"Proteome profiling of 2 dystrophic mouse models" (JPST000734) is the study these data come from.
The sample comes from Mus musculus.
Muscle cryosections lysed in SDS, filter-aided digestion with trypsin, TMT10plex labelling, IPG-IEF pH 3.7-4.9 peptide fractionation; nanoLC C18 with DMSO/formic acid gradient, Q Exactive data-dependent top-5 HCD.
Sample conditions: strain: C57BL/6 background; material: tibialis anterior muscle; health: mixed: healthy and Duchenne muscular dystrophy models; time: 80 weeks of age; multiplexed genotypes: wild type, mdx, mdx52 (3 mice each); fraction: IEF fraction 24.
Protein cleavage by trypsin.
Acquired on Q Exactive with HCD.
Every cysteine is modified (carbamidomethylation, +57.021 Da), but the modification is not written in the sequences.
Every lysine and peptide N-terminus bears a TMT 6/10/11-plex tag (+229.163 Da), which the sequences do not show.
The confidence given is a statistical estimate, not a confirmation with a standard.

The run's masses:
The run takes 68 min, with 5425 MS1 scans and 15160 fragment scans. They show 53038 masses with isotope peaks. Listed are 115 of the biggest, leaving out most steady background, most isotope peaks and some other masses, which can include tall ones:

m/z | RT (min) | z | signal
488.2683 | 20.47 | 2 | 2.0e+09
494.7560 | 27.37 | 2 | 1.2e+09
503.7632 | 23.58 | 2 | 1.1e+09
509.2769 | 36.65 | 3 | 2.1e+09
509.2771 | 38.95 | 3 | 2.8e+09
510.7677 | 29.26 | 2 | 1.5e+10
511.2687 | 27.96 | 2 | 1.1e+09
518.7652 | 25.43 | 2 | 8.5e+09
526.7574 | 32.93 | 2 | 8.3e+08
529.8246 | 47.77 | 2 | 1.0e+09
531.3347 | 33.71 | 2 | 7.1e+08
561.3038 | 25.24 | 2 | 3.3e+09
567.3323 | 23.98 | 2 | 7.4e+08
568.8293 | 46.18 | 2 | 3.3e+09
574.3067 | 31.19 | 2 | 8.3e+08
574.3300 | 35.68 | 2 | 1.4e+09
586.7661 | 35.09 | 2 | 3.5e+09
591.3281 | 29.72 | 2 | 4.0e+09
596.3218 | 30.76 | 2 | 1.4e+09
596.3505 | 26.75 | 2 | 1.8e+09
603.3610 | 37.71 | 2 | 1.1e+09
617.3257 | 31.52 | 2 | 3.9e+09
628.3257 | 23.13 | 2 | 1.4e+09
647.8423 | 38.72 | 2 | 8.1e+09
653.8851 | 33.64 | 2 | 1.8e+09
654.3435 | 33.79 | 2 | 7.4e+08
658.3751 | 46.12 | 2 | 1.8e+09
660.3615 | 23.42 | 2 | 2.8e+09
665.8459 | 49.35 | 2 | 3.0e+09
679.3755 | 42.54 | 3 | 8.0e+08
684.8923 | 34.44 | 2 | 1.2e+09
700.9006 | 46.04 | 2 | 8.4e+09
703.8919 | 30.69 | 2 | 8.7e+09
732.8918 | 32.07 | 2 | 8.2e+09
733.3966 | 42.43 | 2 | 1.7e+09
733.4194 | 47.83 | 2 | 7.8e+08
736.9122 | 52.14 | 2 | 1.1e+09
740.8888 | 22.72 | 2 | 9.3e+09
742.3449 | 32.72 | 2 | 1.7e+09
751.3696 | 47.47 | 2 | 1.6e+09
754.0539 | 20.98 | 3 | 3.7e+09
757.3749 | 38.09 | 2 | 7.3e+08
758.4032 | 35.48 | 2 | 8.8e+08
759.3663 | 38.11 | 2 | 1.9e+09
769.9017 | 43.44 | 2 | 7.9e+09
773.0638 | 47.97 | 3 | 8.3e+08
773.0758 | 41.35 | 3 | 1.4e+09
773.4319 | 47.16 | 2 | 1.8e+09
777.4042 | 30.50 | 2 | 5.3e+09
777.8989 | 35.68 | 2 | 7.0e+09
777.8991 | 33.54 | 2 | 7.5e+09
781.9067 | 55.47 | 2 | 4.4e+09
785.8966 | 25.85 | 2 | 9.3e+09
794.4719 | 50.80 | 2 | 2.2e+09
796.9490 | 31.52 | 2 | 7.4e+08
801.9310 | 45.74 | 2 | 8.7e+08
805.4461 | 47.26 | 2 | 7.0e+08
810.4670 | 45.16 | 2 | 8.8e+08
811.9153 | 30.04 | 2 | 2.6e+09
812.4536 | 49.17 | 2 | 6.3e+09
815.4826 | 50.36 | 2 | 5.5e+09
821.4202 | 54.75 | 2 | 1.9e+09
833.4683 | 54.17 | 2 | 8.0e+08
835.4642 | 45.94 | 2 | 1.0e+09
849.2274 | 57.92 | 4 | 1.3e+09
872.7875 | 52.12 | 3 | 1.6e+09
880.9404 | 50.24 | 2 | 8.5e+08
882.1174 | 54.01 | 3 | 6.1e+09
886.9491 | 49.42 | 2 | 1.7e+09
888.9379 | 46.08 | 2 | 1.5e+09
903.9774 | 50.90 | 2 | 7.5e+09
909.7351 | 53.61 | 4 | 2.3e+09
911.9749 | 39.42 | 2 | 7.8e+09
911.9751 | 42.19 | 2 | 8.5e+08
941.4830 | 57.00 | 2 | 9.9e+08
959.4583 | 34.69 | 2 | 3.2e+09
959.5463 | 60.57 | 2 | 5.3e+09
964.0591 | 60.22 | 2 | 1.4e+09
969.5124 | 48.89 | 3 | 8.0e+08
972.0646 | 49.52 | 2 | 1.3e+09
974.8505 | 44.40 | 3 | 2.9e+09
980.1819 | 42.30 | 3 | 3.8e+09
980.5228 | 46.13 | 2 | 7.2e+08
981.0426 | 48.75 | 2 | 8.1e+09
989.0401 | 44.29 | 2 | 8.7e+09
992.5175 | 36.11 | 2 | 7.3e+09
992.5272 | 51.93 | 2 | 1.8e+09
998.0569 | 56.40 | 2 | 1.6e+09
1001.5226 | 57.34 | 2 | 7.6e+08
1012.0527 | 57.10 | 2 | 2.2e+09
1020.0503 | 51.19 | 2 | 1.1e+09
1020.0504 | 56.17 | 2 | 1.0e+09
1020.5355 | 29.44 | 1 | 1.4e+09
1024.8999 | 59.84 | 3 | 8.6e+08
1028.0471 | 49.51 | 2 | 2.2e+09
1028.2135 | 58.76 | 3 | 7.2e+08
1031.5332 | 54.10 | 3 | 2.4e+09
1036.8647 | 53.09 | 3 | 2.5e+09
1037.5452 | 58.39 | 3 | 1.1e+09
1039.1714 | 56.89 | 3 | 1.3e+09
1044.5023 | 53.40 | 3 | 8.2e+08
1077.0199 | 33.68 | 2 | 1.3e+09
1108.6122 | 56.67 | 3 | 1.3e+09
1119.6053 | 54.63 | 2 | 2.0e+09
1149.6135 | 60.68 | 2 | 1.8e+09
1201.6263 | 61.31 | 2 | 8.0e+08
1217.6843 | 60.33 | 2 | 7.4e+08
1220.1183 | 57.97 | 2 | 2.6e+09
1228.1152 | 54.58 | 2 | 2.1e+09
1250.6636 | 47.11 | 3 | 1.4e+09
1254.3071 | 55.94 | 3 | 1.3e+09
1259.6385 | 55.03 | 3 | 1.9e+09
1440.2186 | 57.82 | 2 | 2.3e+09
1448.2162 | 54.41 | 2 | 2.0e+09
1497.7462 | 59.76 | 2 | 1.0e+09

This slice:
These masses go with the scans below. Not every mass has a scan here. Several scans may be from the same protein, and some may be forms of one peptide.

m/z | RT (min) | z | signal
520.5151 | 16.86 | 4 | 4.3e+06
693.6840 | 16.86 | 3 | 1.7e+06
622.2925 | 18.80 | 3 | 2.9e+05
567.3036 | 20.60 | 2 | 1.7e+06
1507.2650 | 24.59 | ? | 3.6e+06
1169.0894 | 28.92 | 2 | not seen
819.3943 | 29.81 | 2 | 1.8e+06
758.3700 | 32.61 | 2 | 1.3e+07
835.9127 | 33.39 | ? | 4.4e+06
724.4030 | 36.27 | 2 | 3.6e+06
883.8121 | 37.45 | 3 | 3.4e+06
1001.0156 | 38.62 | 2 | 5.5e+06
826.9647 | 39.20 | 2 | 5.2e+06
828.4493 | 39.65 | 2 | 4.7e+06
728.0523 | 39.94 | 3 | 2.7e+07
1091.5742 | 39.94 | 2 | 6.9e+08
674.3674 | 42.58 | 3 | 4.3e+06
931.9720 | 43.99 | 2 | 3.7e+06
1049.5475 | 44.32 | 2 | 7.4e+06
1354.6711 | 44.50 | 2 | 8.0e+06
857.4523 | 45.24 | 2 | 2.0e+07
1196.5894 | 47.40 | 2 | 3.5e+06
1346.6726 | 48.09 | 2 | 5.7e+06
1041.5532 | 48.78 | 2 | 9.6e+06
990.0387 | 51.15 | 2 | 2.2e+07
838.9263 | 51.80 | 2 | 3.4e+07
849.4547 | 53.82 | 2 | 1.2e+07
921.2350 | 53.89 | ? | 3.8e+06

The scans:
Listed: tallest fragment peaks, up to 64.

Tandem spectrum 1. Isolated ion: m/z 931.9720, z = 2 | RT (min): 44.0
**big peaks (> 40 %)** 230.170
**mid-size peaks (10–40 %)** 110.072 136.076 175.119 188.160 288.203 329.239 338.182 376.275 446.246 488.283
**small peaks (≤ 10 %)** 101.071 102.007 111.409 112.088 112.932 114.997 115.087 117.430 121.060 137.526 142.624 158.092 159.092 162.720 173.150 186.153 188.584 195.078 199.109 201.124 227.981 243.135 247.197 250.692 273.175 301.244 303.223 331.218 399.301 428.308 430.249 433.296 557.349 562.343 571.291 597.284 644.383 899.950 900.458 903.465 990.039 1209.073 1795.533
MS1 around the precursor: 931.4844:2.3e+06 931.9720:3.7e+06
Identified fragments: nothing assigned
Assignment: no reliable match

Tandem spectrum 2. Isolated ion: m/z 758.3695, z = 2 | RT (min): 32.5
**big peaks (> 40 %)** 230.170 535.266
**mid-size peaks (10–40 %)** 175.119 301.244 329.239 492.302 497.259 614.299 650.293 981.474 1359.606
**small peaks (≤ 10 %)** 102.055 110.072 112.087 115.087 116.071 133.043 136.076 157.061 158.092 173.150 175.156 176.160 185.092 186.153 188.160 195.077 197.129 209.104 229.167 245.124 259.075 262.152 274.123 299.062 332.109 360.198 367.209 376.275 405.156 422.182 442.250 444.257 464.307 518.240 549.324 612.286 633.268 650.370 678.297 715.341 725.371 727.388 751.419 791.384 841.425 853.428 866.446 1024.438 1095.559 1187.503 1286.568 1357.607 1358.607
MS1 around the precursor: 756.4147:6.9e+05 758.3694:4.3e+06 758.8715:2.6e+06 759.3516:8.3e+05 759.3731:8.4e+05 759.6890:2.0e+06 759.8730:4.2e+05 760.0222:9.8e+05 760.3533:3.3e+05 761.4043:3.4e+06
Identified fragments:
112.09 imm R-17
133.04 imm C(cam)
136.08 imm Y
158.09 y1-17
175.12 y1
230.17 intact tag
245.12 y2-17
262.15 y2
274.12 int. LC
301.24 a1
329.24 b1
332.11 int. TDD
405.16 y3-17
422.18 y3
464.31 a2
492.30 b2
518.24 y4-17
535.27 y4
549.32 b3
633.27 y5-17
650.29 y5
650.37 b4
751.42 b5
866.45 b6
981.47 b7
1024.44 y9
1187.50 y10
Assignment: VYGTTDDLCSR (0.99)

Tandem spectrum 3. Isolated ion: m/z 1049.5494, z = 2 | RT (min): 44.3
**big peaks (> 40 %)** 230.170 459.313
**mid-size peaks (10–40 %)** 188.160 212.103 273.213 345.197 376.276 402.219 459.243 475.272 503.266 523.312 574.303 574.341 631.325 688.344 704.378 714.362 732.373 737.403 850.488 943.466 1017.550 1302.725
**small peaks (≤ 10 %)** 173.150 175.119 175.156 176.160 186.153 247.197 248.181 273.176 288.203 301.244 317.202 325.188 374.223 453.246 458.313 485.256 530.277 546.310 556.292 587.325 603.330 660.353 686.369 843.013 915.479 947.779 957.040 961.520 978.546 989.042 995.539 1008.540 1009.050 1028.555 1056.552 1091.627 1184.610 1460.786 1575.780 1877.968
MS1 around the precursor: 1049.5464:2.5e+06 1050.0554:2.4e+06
Identified fragments:
230.17 intact tag
317.20 a1
325.19 int. PNL
345.20 b1
374.22 a2
376.28 y1
402.22 b2
453.25 int. PNLQ
459.31 y2-64
475.27 a3
485.26 b3-18
503.27 b3
523.31 y2
546.31 a4
556.29 b4-18
574.30 b4
574.34 y3-64
603.33 a5
631.33 b5
704.38 a6
714.36 b6-18
732.37 b6
737.40 y4-64
850.49 y5-64
915.48 a8
943.47 b8
978.55 y6-64
1017.55 parent-64^2+
1028.56 a9
1056.55 b9
1091.63 y7-64
1184.61 b10
1302.73 y9-64
1460.79 y11-64
1575.78 b13
Assignment: DGTAGTPNLQLYDM(ox)K (0.99)

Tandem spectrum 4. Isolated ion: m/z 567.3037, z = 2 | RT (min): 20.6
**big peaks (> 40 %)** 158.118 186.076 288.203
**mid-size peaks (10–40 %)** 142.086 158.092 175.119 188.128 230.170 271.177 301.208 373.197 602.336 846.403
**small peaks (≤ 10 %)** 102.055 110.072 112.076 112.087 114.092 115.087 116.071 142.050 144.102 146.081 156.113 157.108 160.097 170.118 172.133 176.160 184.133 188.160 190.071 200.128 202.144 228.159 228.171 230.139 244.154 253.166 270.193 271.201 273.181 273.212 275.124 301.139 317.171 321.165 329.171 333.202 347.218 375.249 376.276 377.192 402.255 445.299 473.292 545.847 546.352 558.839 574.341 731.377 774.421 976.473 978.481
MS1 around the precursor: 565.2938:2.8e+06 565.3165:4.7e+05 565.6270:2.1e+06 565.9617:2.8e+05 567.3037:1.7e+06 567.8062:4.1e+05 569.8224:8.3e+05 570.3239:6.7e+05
Identified fragments:
102.06 imm E
112.09 imm R-17
157.11 y1-18
158.09 y1-17
175.12 y1
230.17 intact tag
270.19 y2-18
271.18 y2-17
273.21 a1
288.20 y2
301.21 b1
402.26 b2
445.30 a3
473.29 b3
574.34 a4
602.34 b4
731.38 b5
846.40 b6
Assignment: ATAEEDLR (0.99)

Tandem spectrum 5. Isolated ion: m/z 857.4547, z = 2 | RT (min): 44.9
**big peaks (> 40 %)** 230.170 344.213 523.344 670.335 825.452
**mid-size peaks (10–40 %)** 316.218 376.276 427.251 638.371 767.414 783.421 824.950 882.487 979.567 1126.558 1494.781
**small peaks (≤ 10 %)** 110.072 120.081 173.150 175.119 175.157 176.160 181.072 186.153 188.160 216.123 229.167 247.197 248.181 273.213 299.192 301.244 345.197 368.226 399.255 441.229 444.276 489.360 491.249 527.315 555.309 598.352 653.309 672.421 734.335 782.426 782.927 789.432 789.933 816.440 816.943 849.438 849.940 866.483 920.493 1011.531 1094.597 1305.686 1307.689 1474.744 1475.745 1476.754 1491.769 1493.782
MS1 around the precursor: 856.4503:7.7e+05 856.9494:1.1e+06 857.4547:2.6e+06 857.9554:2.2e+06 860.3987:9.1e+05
Identified fragments:
120.08 imm F
230.17 intact tag
316.22 a1
344.21 b1
376.28 y1
427.25 b2-64
491.25 b2
523.34 y2
555.31 b3-64
638.37 y3
670.34 b4-64
734.34 b4
767.41 y4
783.42 b5-64
824.95 parent-64^2+
825.45 parent-64^2+ 13C
866.48 y5
882.49 b6-64
979.57 y6
1011.53 b7-64
1094.60 y7
1126.56 b8-64
1305.69 y9-64
Assignment: NM(ox)QDLVEDFK picked at isotope +1 (0.90)

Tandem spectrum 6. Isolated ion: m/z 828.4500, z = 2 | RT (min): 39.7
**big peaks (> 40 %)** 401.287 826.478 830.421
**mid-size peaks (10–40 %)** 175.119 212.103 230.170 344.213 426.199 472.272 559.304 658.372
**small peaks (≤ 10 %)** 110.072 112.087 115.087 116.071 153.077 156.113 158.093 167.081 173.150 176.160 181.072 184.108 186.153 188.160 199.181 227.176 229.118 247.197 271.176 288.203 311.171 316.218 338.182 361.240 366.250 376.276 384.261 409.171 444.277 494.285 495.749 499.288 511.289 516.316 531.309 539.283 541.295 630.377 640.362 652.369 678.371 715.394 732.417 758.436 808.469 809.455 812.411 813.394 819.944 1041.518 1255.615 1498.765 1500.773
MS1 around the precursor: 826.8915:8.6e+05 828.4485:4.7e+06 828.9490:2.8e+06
Identified fragments:
112.09 imm R-17
158.09 y1-17
175.12 y1
184.11 int. PN-28
199.18 int. LI-28
212.10 int. PN
227.18 int. LI
229.12 int. DL
230.17 intact tag
271.18 y2-17
288.20 y2
311.17 int. PNV
316.22 a1
344.21 b1
384.26 y3-17
401.29 y3
426.20 int. DPNV
444.28 a2
472.27 b2
499.29 y4-17
516.32 y4
531.31 a3
539.28 int. PNVDL
541.30 b3-18
559.30 b3
630.38 a4
640.36 b4-18
652.37 int. PNVDLI
658.37 b4
715.39 b5
808.47 y7-18
809.46 y7-17
812.41 b6-18
813.39 b6-17
819.94 parent-17^2+
826.48 y7
830.42 b6
1041.52 b8
1255.62 b10
Assignment: NQSVGDPNVDLIR (0.99)

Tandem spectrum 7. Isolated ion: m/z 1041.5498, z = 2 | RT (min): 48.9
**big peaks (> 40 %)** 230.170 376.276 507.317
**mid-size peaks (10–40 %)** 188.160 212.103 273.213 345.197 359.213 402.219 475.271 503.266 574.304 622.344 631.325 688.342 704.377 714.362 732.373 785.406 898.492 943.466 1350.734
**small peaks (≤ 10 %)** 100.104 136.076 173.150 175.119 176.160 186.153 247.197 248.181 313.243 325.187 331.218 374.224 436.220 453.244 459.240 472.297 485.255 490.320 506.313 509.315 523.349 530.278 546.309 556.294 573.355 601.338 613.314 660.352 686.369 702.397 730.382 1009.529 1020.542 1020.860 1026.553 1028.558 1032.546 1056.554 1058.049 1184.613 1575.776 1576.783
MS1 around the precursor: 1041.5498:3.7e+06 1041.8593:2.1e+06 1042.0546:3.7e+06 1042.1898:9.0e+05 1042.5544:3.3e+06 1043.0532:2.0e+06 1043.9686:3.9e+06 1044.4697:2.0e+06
Compared with scan 3, the neutral mass is about 16.00 Da lighter. The peaks in common include that scan's b4, b5, b6, b8, b9, b10, b13 and y1. Shifted by that mass: that scan's y2 to 507.32.
Identified fragments:
136.08 imm Y
212.10 int. PN
230.17 intact tag
325.19 int. PNL
345.20 b1
374.22 a2
376.28 y1
402.22 b2
453.24 int. PNLQ
475.27 a3
485.26 b3-18
503.27 b3
507.32 y2
546.31 a4
556.29 b4-18
574.30 b4
613.31 b5-18
622.34 y3
631.33 b5
704.38 a6
714.36 b6-18
732.37 b6
785.41 y4
898.49 y5
943.47 b8
1009.53 y6-17
1026.55 y6
1028.56 a9
1032.55 parent-18^2+
1056.55 b9
1184.61 b10
1350.73 y9
1575.78 b13
1576.78 b13 13C
Assignment: DGTAGTPNLQLYDMK (0.99)

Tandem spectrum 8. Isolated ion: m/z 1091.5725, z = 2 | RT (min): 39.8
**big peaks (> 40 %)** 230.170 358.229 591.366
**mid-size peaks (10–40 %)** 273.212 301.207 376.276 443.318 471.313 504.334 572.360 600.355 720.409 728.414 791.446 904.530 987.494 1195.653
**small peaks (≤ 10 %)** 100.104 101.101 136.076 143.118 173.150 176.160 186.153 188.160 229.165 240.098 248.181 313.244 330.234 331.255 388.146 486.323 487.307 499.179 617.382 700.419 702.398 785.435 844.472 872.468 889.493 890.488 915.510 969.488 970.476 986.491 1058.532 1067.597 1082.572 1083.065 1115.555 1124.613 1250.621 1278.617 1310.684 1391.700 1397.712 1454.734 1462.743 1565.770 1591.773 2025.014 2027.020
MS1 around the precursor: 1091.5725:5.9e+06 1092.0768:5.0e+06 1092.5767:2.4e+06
Identified fragments:
136.08 imm Y
230.17 intact tag
273.21 a1
301.21 b1
330.23 a2
358.23 b2
376.28 y1
388.15 int. QGSD
443.32 a3
471.31 b3
486.32 y2-18
487.31 y2-17
504.33 y2
572.36 a4
591.37 y3
600.36 b4
700.42 a5
702.40 y4-18
720.41 y4
728.41 b5
785.44 b6
791.45 y5
844.47 a7
872.47 b7
904.53 y6
969.49 b8-18
970.48 b8-17
987.49 b8
1058.53 b9
1067.60 y7
1082.57 parent-18^2+
1083.07 parent-17^2+
1115.56 b10
1124.61 y8
1195.65 y9
1250.62 a11
1278.62 b11
1310.68 y10
1391.70 b12
1397.71 y11
1454.73 y12
1462.74 b13
1565.77 y13-17
1591.77 b14
Assignment: AGLEQGSDAGYLAESQK (0.99)

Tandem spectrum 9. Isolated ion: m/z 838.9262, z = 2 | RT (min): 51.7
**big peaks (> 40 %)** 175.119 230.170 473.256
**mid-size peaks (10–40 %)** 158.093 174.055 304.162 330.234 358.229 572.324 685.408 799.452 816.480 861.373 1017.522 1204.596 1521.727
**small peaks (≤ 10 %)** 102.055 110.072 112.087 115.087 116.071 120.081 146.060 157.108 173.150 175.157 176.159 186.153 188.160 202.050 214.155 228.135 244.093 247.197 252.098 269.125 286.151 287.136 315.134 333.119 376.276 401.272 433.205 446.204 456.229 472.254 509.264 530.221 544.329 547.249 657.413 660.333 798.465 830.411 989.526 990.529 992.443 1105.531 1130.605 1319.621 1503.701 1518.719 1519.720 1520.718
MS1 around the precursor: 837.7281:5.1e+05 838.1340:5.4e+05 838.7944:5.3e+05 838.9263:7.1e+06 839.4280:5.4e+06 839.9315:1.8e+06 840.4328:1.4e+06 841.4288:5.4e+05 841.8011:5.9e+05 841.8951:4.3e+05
Identified fragments:
102.06 imm E
112.09 imm R-17
157.11 y1-18
158.09 y1-17
175.12 y1
228.14 int. LN
230.17 intact tag
244.09 int. NE
286.15 y2-18
287.14 y2-17
304.16 y2
330.23 a1
333.12 int. NW(diox)
358.23 b1
433.21 y3
446.20 int. LNW(diox)
456.23 b2-17
473.26 b2
530.22 y4-17
544.33 a3
547.25 y4
572.32 b3
657.41 a4
660.33 y5
685.41 b4
799.45 b5
830.41 parent-17^2+
861.37 y6-17
989.53 a6
990.53 a6 13C
992.44 y7
1017.52 b6
1105.53 y8
1130.61 b7
1204.60 y9
1319.62 y10
Assignment: QDVLNW(diox)LNEER (0.90)

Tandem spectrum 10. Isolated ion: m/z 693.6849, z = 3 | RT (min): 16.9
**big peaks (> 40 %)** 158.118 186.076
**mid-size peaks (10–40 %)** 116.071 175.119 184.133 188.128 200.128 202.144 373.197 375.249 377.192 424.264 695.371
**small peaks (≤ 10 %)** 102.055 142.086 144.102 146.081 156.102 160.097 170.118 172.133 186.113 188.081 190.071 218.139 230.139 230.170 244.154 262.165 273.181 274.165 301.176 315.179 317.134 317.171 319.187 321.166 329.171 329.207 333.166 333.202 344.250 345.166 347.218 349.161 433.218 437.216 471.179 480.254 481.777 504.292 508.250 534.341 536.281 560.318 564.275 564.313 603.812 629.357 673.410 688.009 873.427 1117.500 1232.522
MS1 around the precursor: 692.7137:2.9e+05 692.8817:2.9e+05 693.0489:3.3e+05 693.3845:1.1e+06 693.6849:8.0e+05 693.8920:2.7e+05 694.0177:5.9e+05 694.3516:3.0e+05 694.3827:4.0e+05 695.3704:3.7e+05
Identified fragments:
102.06 imm E
175.12 y1
230.17 intact tag
315.18 b3^2+
424.26 y5^2+
437.22 b5^2+
481.78 y6^2+
603.81 y8^2+
629.36 b3
688.01 parent-17^3+
873.43 b5
1117.50 b7
1232.52 b8
Assignment: RQDEDEDDSLKDR (0.90)

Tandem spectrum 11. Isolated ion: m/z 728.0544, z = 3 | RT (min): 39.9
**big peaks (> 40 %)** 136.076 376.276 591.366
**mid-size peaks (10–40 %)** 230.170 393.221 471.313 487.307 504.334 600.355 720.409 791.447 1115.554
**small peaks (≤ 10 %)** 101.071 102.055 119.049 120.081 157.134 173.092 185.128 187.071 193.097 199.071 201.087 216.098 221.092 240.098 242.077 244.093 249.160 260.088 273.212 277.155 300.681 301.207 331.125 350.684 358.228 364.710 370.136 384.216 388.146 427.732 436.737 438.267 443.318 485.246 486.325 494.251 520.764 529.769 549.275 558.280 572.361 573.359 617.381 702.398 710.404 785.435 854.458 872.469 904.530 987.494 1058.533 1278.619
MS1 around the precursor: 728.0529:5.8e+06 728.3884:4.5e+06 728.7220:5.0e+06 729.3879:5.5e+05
Same neutral mass as scan 8, in a different charge state and at about the same time. Recurring here: scan 8's b10, b11, y1, y2, y3, y4, y5 and y6.
Identified fragments:
101.07 imm Q
102.06 imm E
136.08 imm Y
157.13 int. LA-28
173.09 int. AE-28
185.13 int. LA
187.07 int. DA
193.10 int. GY-28
201.09 int. AE
216.10 int. SQ
221.09 int. GY
230.17 intact tag
242.08 int. GSD-18
244.09 int. DAG
249.16 int. YL-28
260.09 int. GSD
273.21 a1
277.16 int. YL
301.21 b1
331.13 int. GSDA
358.23 b2
376.28 y1
388.15 int. QGSD
443.32 a3
471.31 b3
486.33 y2-18
487.31 y2-17
504.33 y2
572.36 a4
573.36 y3-18
591.37 y3
600.36 b4
702.40 y4-18
710.40 b5-18
720.41 y4
785.44 b6
791.45 y5
854.46 b7-18
872.47 b7
904.53 y6
987.49 b8
1058.53 b9
1115.55 b10
1278.62 b11
Assignment: AGLEQGSDAGYLAESQK (0.99)

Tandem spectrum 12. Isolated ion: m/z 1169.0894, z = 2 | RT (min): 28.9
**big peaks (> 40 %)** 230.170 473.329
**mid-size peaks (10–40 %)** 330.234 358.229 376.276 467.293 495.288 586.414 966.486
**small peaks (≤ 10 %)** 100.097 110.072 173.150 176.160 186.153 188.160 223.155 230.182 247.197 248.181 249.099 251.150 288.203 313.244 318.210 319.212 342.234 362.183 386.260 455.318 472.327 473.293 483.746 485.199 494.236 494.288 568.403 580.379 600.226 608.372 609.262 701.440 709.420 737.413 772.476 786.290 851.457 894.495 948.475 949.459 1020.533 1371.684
Identified fragments:
110.07 imm H
223.16 int. HL-28
230.17 intact tag
251.15 int. HL
330.23 a1
358.23 b1
376.28 y1
455.32 y2-18
467.29 a2
473.33 y2
485.20 int. PGSNE
494.24 int. HLEN
495.29 b2
568.40 y3-18
580.38 a3
586.41 y3
600.23 int. PGSNED
608.37 b3
701.44 y4
709.42 a4
737.41 b4
772.48 y5
851.46 b5
948.48 b6-18
949.46 b6-17
966.49 b6
1371.68 y11
Assignment: QHLENDPGSNEDADIPK (0.99)

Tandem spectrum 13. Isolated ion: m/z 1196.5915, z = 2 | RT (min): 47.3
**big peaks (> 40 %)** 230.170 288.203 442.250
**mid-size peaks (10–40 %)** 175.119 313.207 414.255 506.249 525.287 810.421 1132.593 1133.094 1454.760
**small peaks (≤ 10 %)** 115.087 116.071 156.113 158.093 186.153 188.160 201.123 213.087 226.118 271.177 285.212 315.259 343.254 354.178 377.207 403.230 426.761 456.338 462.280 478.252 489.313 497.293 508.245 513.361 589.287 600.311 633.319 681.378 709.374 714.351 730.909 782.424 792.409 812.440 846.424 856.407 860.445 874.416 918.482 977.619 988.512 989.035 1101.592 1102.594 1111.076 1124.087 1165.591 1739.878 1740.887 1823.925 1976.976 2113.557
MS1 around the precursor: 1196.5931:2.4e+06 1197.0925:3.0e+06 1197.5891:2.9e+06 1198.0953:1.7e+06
Identified fragments:
158.09 y1-17
175.12 y1
230.17 intact tag
271.18 y2-17
288.20 y2
354.18 int. PQQ
377.21 b1
403.23 y3
442.25 b2-64
478.25 a2
506.25 b2
589.29 b3-64
633.32 y5
860.45 y7
874.42 b6-64
988.51 y8
1101.59 y9
1102.59 y9 13C
1454.76 y12
1739.88 y15
Assignment: M(ox)EM(ox)PSTPQQLQNLTEDIR (0.99)

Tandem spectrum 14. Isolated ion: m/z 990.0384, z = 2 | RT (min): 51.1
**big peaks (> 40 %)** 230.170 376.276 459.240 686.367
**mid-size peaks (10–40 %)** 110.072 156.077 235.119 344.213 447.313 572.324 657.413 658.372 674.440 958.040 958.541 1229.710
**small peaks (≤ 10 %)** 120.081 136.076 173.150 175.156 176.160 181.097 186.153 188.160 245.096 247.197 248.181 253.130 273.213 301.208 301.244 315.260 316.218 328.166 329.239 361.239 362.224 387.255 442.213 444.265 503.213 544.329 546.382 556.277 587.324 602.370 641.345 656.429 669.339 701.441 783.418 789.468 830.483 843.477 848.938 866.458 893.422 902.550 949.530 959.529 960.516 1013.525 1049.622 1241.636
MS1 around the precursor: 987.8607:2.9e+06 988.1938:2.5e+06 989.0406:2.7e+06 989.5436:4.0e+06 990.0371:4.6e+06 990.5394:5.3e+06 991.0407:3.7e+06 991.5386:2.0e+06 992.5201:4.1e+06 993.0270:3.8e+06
Identified fragments:
120.08 imm F
230.17 intact tag
245.10 int. PM(ox)
316.22 a1
344.21 b1
376.28 y1
442.21 b2-17
447.31 y2
459.24 b2
544.33 a3
546.38 y3
572.32 b3
656.43 y4-18
657.41 y4-17
658.37 a4
669.34 b4-17
674.44 y4
686.37 b4
783.42 b5
789.47 y5
866.46 b6-64
902.55 y6
958.04 parent-64^2+
958.54 parent-64^2+ 13C
1013.53 b7-64
1049.62 y7
1229.71 y9-64
1241.64 b9-64
Assignment: NDLNPM(ox)FLDQVAK (0.99)

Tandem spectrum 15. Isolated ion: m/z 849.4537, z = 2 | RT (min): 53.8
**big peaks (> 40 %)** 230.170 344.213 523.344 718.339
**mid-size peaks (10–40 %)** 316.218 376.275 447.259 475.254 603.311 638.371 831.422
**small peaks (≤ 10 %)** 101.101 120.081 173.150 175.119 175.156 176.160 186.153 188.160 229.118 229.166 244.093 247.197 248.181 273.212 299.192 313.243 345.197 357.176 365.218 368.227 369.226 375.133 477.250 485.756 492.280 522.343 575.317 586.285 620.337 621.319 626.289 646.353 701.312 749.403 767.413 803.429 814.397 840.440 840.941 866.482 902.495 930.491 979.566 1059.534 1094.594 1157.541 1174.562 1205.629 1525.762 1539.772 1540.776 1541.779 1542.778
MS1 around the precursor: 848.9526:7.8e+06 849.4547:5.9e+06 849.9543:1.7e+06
Identified fragments:
120.08 imm F
229.12 int. DL
230.17 intact tag
244.09 int. QD
316.22 a1
344.21 b1
357.18 int. QDL
375.13 int. MQD
376.28 y1
447.26 a2
475.25 b2
523.34 y2
575.32 a3
586.29 b3-17
603.31 b3
638.37 y3
701.31 b4-17
718.34 b4
749.40 y4-18
767.41 y4
803.43 a5
814.40 b5-17
831.42 b5
840.44 parent-17^2+
840.94 parent-17^2+ 13C
866.48 y5
902.50 a6
930.49 b6
979.57 y6
1059.53 b7
1094.59 y7
1157.54 b8-17
1174.56 b8
1205.63 y8-17
Assignment: NMQDLVEDFK picked at isotope +1 (0.90)

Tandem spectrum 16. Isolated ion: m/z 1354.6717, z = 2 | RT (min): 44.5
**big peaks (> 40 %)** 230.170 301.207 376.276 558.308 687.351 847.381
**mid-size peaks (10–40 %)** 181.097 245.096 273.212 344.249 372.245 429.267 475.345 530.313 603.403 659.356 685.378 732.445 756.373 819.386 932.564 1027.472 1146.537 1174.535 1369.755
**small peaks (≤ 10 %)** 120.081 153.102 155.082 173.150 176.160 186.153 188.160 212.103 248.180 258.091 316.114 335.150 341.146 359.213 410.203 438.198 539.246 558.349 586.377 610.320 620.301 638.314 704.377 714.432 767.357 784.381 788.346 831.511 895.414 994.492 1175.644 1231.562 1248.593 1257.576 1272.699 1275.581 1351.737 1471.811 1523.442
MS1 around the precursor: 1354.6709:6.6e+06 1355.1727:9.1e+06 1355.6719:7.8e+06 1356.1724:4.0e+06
Identified fragments:
120.08 imm F
155.08 int. PG
212.10 int. PGG
230.17 intact tag
245.10 int. PM(ox)
258.09 int. CP
273.21 a1
301.21 b1
316.11 int. GEE
341.15 int. PGGE
344.25 a2
372.25 b2
376.28 y1
429.27 b3
438.20 int. PPGGE
475.35 y2
530.31 a4
539.25 int. PPGGET
558.31 b4
586.38 y3-17
603.40 y3
659.36 a5
685.38 y11^2+
687.35 b5
714.43 y4-18
732.45 y4
819.39 a6
831.51 y5
847.38 b6
932.56 y6
1027.47 b8-64
1174.54 b9-64
1175.64 y9
1272.70 y10
1275.58 b10-64
1351.74 y11-18
1369.76 y11
Assignment: AAGEECPM(ox)FTPPGGETVEQVK (0.99)

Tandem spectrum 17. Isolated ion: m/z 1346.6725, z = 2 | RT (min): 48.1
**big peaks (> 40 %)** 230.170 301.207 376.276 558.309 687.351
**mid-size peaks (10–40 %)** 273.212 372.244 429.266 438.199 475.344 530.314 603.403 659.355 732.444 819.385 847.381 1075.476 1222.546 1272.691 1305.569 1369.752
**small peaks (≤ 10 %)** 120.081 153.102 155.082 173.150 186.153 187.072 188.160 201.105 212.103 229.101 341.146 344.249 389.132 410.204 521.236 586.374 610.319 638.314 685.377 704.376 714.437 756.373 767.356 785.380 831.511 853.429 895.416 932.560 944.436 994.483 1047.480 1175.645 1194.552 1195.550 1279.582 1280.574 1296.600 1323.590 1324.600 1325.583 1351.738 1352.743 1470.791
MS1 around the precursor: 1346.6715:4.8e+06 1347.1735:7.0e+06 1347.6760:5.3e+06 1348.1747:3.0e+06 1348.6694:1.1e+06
Compared with scan 16, the neutral mass is about 16.00 Da lighter. The peaks in common include that scan's y3, y4, y5, y6, y9, y10, y11 and y11^2+.
Identified fragments:
120.08 imm F
155.08 int. PG
187.07 int. GE
201.11 int. PM-28
212.10 int. PGG
229.10 int. PM
230.17 intact tag
273.21 a1
301.21 b1
341.15 int. PGGE
344.25 a2
372.24 b2
376.28 y1
389.13 int. CPM
429.27 b3
438.20 int. PPGGE
475.34 y2
530.31 a4
558.31 b4
586.37 y3-17
603.40 y3
659.36 a5
685.38 y11^2+
687.35 b5
714.44 y4-18
732.44 y4
819.39 a6
831.51 y5
847.38 b6
932.56 y6
944.44 b7
1047.48 a8
1075.48 b8
1175.65 y9
1194.55 a9
1195.55 a9 13C
1222.55 b9
1272.69 y10
1305.57 b10-18
1323.59 b10
1324.60 b10 13C
1351.74 y11-18
1352.74 y11-18 13C
1369.75 y11
1470.79 y12
Assignment: AAGEECPMFTPPGGETVEQVK (0.99)

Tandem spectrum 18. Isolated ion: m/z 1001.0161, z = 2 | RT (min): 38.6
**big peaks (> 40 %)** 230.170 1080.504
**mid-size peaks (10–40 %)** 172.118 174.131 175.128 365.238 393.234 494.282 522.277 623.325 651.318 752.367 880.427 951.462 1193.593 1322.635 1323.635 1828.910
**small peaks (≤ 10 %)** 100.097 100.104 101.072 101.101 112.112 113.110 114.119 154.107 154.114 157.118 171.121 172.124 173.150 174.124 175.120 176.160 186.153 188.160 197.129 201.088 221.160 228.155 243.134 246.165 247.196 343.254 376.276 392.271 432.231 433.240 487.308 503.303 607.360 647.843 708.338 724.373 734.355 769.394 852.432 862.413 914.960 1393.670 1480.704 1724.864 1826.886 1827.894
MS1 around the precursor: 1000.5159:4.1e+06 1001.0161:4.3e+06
Identified fragments: nothing assigned
Assignment: none found

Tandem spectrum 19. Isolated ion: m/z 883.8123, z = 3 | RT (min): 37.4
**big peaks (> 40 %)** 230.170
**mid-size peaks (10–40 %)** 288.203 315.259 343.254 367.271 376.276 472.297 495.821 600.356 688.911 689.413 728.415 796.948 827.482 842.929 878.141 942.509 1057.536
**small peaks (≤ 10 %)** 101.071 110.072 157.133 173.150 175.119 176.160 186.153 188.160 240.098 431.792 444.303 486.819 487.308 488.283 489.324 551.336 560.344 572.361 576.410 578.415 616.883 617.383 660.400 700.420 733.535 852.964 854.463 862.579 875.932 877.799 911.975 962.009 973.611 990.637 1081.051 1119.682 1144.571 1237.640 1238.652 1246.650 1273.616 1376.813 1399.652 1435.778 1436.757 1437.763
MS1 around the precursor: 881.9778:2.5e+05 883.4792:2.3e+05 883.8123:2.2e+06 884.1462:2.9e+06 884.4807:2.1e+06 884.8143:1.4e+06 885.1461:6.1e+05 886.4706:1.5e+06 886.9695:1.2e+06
Identified fragments:
101.07 imm Q
230.17 intact tag
315.26 a1
343.25 b1
367.27 y2^2+
376.28 y1
431.79 y3^2+
444.30 a2
472.30 b2
486.82 y4-18^2+
487.31 y4-17^2+
495.82 y4^2+
551.34 y5-18^2+
560.34 y5^2+
572.36 a3
600.36 b3
616.88 y6^2+
660.40 y7^2+
688.91 y8^2+
689.41 y8^2+ 13C
700.42 a4
728.42 b4
733.54 y2
796.95 y10^2+
827.48 b5
854.46 y11^2+
862.58 y3
878.14 parent-17^3+
911.98 y12^2+
942.51 b6
973.61 y4-17
990.64 y4
1057.54 b7
1081.05 y15-17^2+
1119.68 y5
1144.57 b8
1273.62 b9
1376.81 y8
1399.65 b11-18
Assignment: LEQQVDDSEGSLEQEKK (0.75)

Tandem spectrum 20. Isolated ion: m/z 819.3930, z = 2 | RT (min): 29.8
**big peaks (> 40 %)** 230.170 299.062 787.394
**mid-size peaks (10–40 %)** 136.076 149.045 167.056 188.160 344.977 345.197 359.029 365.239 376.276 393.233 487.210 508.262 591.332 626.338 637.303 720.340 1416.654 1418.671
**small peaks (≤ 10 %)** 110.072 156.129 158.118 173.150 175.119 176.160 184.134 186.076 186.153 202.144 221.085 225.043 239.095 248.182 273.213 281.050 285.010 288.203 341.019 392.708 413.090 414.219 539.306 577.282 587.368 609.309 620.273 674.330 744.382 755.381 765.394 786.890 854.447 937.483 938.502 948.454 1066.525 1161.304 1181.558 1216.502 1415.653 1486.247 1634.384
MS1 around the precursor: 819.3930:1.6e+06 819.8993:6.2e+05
Identified fragments:
136.08 imm Y
230.17 intact tag
365.24 a1
376.28 y1
393.23 b1
508.26 b2
539.31 y2
609.31 a3
626.34 y3
637.30 b3
720.34 b4-64
755.38 y4
787.39 parent-64^2+
854.45 y5
937.48 y6-64
948.45 b6-64
1066.53 y7-64
1181.56 y8-64
Assignment: YDEM(ox)VESM(diox)K (0.90)

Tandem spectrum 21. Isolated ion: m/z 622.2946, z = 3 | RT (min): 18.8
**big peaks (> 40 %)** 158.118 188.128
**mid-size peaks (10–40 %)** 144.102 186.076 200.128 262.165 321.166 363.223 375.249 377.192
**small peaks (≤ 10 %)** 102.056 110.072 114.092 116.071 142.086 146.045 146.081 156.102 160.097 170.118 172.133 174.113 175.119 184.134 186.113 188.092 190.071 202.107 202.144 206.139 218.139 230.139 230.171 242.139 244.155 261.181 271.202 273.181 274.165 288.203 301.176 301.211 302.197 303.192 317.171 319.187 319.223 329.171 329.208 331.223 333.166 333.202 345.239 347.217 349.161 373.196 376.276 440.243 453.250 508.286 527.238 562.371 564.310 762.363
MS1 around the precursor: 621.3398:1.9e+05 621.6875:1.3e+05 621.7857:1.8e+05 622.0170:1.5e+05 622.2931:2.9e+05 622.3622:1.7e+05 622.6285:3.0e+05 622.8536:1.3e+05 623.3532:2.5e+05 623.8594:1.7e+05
Identified fragments: nothing assigned
Assignment: no peptide assigned

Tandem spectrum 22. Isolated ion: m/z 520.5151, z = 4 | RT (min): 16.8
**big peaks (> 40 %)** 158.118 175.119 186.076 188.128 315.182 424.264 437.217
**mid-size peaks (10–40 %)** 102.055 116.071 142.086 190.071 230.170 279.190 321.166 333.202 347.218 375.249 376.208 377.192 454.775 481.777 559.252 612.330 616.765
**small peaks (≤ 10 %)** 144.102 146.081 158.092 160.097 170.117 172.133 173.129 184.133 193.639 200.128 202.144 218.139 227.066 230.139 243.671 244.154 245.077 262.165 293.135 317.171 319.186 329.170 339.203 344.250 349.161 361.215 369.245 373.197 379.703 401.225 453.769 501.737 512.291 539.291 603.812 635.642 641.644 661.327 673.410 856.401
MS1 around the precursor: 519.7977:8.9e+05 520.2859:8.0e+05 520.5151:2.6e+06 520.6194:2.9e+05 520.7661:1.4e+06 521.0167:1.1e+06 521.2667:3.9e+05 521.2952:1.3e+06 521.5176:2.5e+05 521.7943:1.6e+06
The same neutral mass as scan 10, in a different charge state and at about the same time. Shared peaks include that scan's b3^2+, b5^2+, y1, y5^2+, y6^2+ and y8^2+.
Identified fragments:
102.06 imm E
158.09 y1-17
175.12 y1
193.64 b1^2+
230.17 intact tag
315.18 b3^2+
379.70 b4^2+
424.26 y5^2+
437.22 b5^2+
481.78 y6^2+
501.74 b6^2+
539.29 y7^2+
559.25 b7^2+
603.81 y8^2+
612.33 b3-17
616.77 b8^2+
635.64 b12^3+
661.33 y9^2+
673.41 int. DSLK
856.40 b5-17
Assignment: RQDEDEDDSLKDR (0.99)

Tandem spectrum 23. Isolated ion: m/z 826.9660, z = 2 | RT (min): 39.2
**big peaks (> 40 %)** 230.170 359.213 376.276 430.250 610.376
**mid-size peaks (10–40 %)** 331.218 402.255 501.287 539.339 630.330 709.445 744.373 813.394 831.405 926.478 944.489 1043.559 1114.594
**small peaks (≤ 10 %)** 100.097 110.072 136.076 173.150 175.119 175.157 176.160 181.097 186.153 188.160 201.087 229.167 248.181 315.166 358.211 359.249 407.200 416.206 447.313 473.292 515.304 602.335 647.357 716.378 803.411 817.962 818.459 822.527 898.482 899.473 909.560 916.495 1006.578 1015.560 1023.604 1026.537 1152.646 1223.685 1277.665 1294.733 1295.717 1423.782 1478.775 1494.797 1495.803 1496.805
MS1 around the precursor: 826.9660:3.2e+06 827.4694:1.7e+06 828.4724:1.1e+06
Identified fragments:
136.08 imm Y
201.09 int. AE
230.17 intact tag
315.17 int. NSL
331.22 a1
359.21 b1
359.25 y1-17
376.28 y1
402.26 a2
430.25 b2
473.29 a3
501.29 b3
539.34 y2
602.34 a4
610.38 y3
630.33 b4
709.45 y4
716.38 a5
744.37 b5
803.41 a6
813.39 b6-18
817.96 parent-18^2+
818.46 parent-17^2+
822.53 y5
831.41 b6
909.56 y6
916.50 a7
926.48 b7-18
944.49 b7
1006.58 y7-17
1015.56 a8
1023.60 y7
1026.54 b8-17
1043.56 b8
1114.59 b9
1152.65 y8
1223.69 y9
1277.67 b10
1294.73 y10
Assignment: EAAENSLVAYK (0.99)

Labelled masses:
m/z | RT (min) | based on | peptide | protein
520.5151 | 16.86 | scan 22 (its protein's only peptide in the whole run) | RQDEDEDDSLKDR | Fryl (rests on one peptide)
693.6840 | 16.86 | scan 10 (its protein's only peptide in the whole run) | RQDEDEDDSLKDR | Fryl (rests on one peptide)
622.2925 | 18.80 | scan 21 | unassigned | -
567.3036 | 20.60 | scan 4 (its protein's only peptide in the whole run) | ATAEEDLR | Agap1 (rests on one peptide)
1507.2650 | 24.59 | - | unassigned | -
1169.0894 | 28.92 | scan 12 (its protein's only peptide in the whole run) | QHLENDPGSNEDADIPK | Txnl1 (rests on one peptide)
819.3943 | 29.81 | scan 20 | YDEM(ox)VESM(diox)K | Ywhae
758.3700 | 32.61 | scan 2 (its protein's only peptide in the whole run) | VYGTTDDLCSR | Mrc1 (rests on one peptide)
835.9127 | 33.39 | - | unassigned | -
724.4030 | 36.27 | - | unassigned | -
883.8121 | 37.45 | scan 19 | LEQQVDDSEGSLEQEKK (uncertain) | -
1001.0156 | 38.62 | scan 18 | unassigned | -
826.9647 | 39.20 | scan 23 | EAAENSLVAYK | Ywhae
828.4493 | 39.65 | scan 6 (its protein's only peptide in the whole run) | NQSVGDPNVDLIR | Scarb2 (rests on one peptide)
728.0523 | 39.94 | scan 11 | AGLEQGSDAGYLAESQK | Hadha
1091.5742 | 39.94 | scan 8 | AGLEQGSDAGYLAESQK | Hadha
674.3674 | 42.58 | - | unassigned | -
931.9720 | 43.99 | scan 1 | unassigned | -
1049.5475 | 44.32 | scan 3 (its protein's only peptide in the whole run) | DGTAGTPNLQLYDM(ox)K | Eif2a (rests on one peptide)
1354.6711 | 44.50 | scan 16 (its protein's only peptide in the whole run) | AAGEECPM(ox)FTPPGGETVEQVK | Tigar (rests on one peptide)
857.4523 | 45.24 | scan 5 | NM(ox)QDLVEDFK picked at isotope +1 | -
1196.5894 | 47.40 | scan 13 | M(ox)EM(ox)PSTPQQLQNLTEDIR | Lamb1
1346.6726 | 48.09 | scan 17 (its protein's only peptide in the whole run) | AAGEECPMFTPPGGETVEQVK | Tigar (rests on one peptide)
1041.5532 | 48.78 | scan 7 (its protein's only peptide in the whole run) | DGTAGTPNLQLYDMK | Eif2a (rests on one peptide)
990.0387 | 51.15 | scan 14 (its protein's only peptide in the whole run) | NDLNPM(ox)FLDQVAK | Plaa (rests on one peptide)
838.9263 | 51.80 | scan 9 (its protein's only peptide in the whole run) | QDVLNW(diox)LNEER | Ppp6r3 (rests on one peptide)
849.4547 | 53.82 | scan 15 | NMQDLVEDFK picked at isotope +1 | -
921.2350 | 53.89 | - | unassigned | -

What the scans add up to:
- Scans 20 and 23: 2 peptides of 14-3-3 protein epsilon (Ywhae, P62259). These scans cover residues 20-28 and 143-153 of its 255 residues.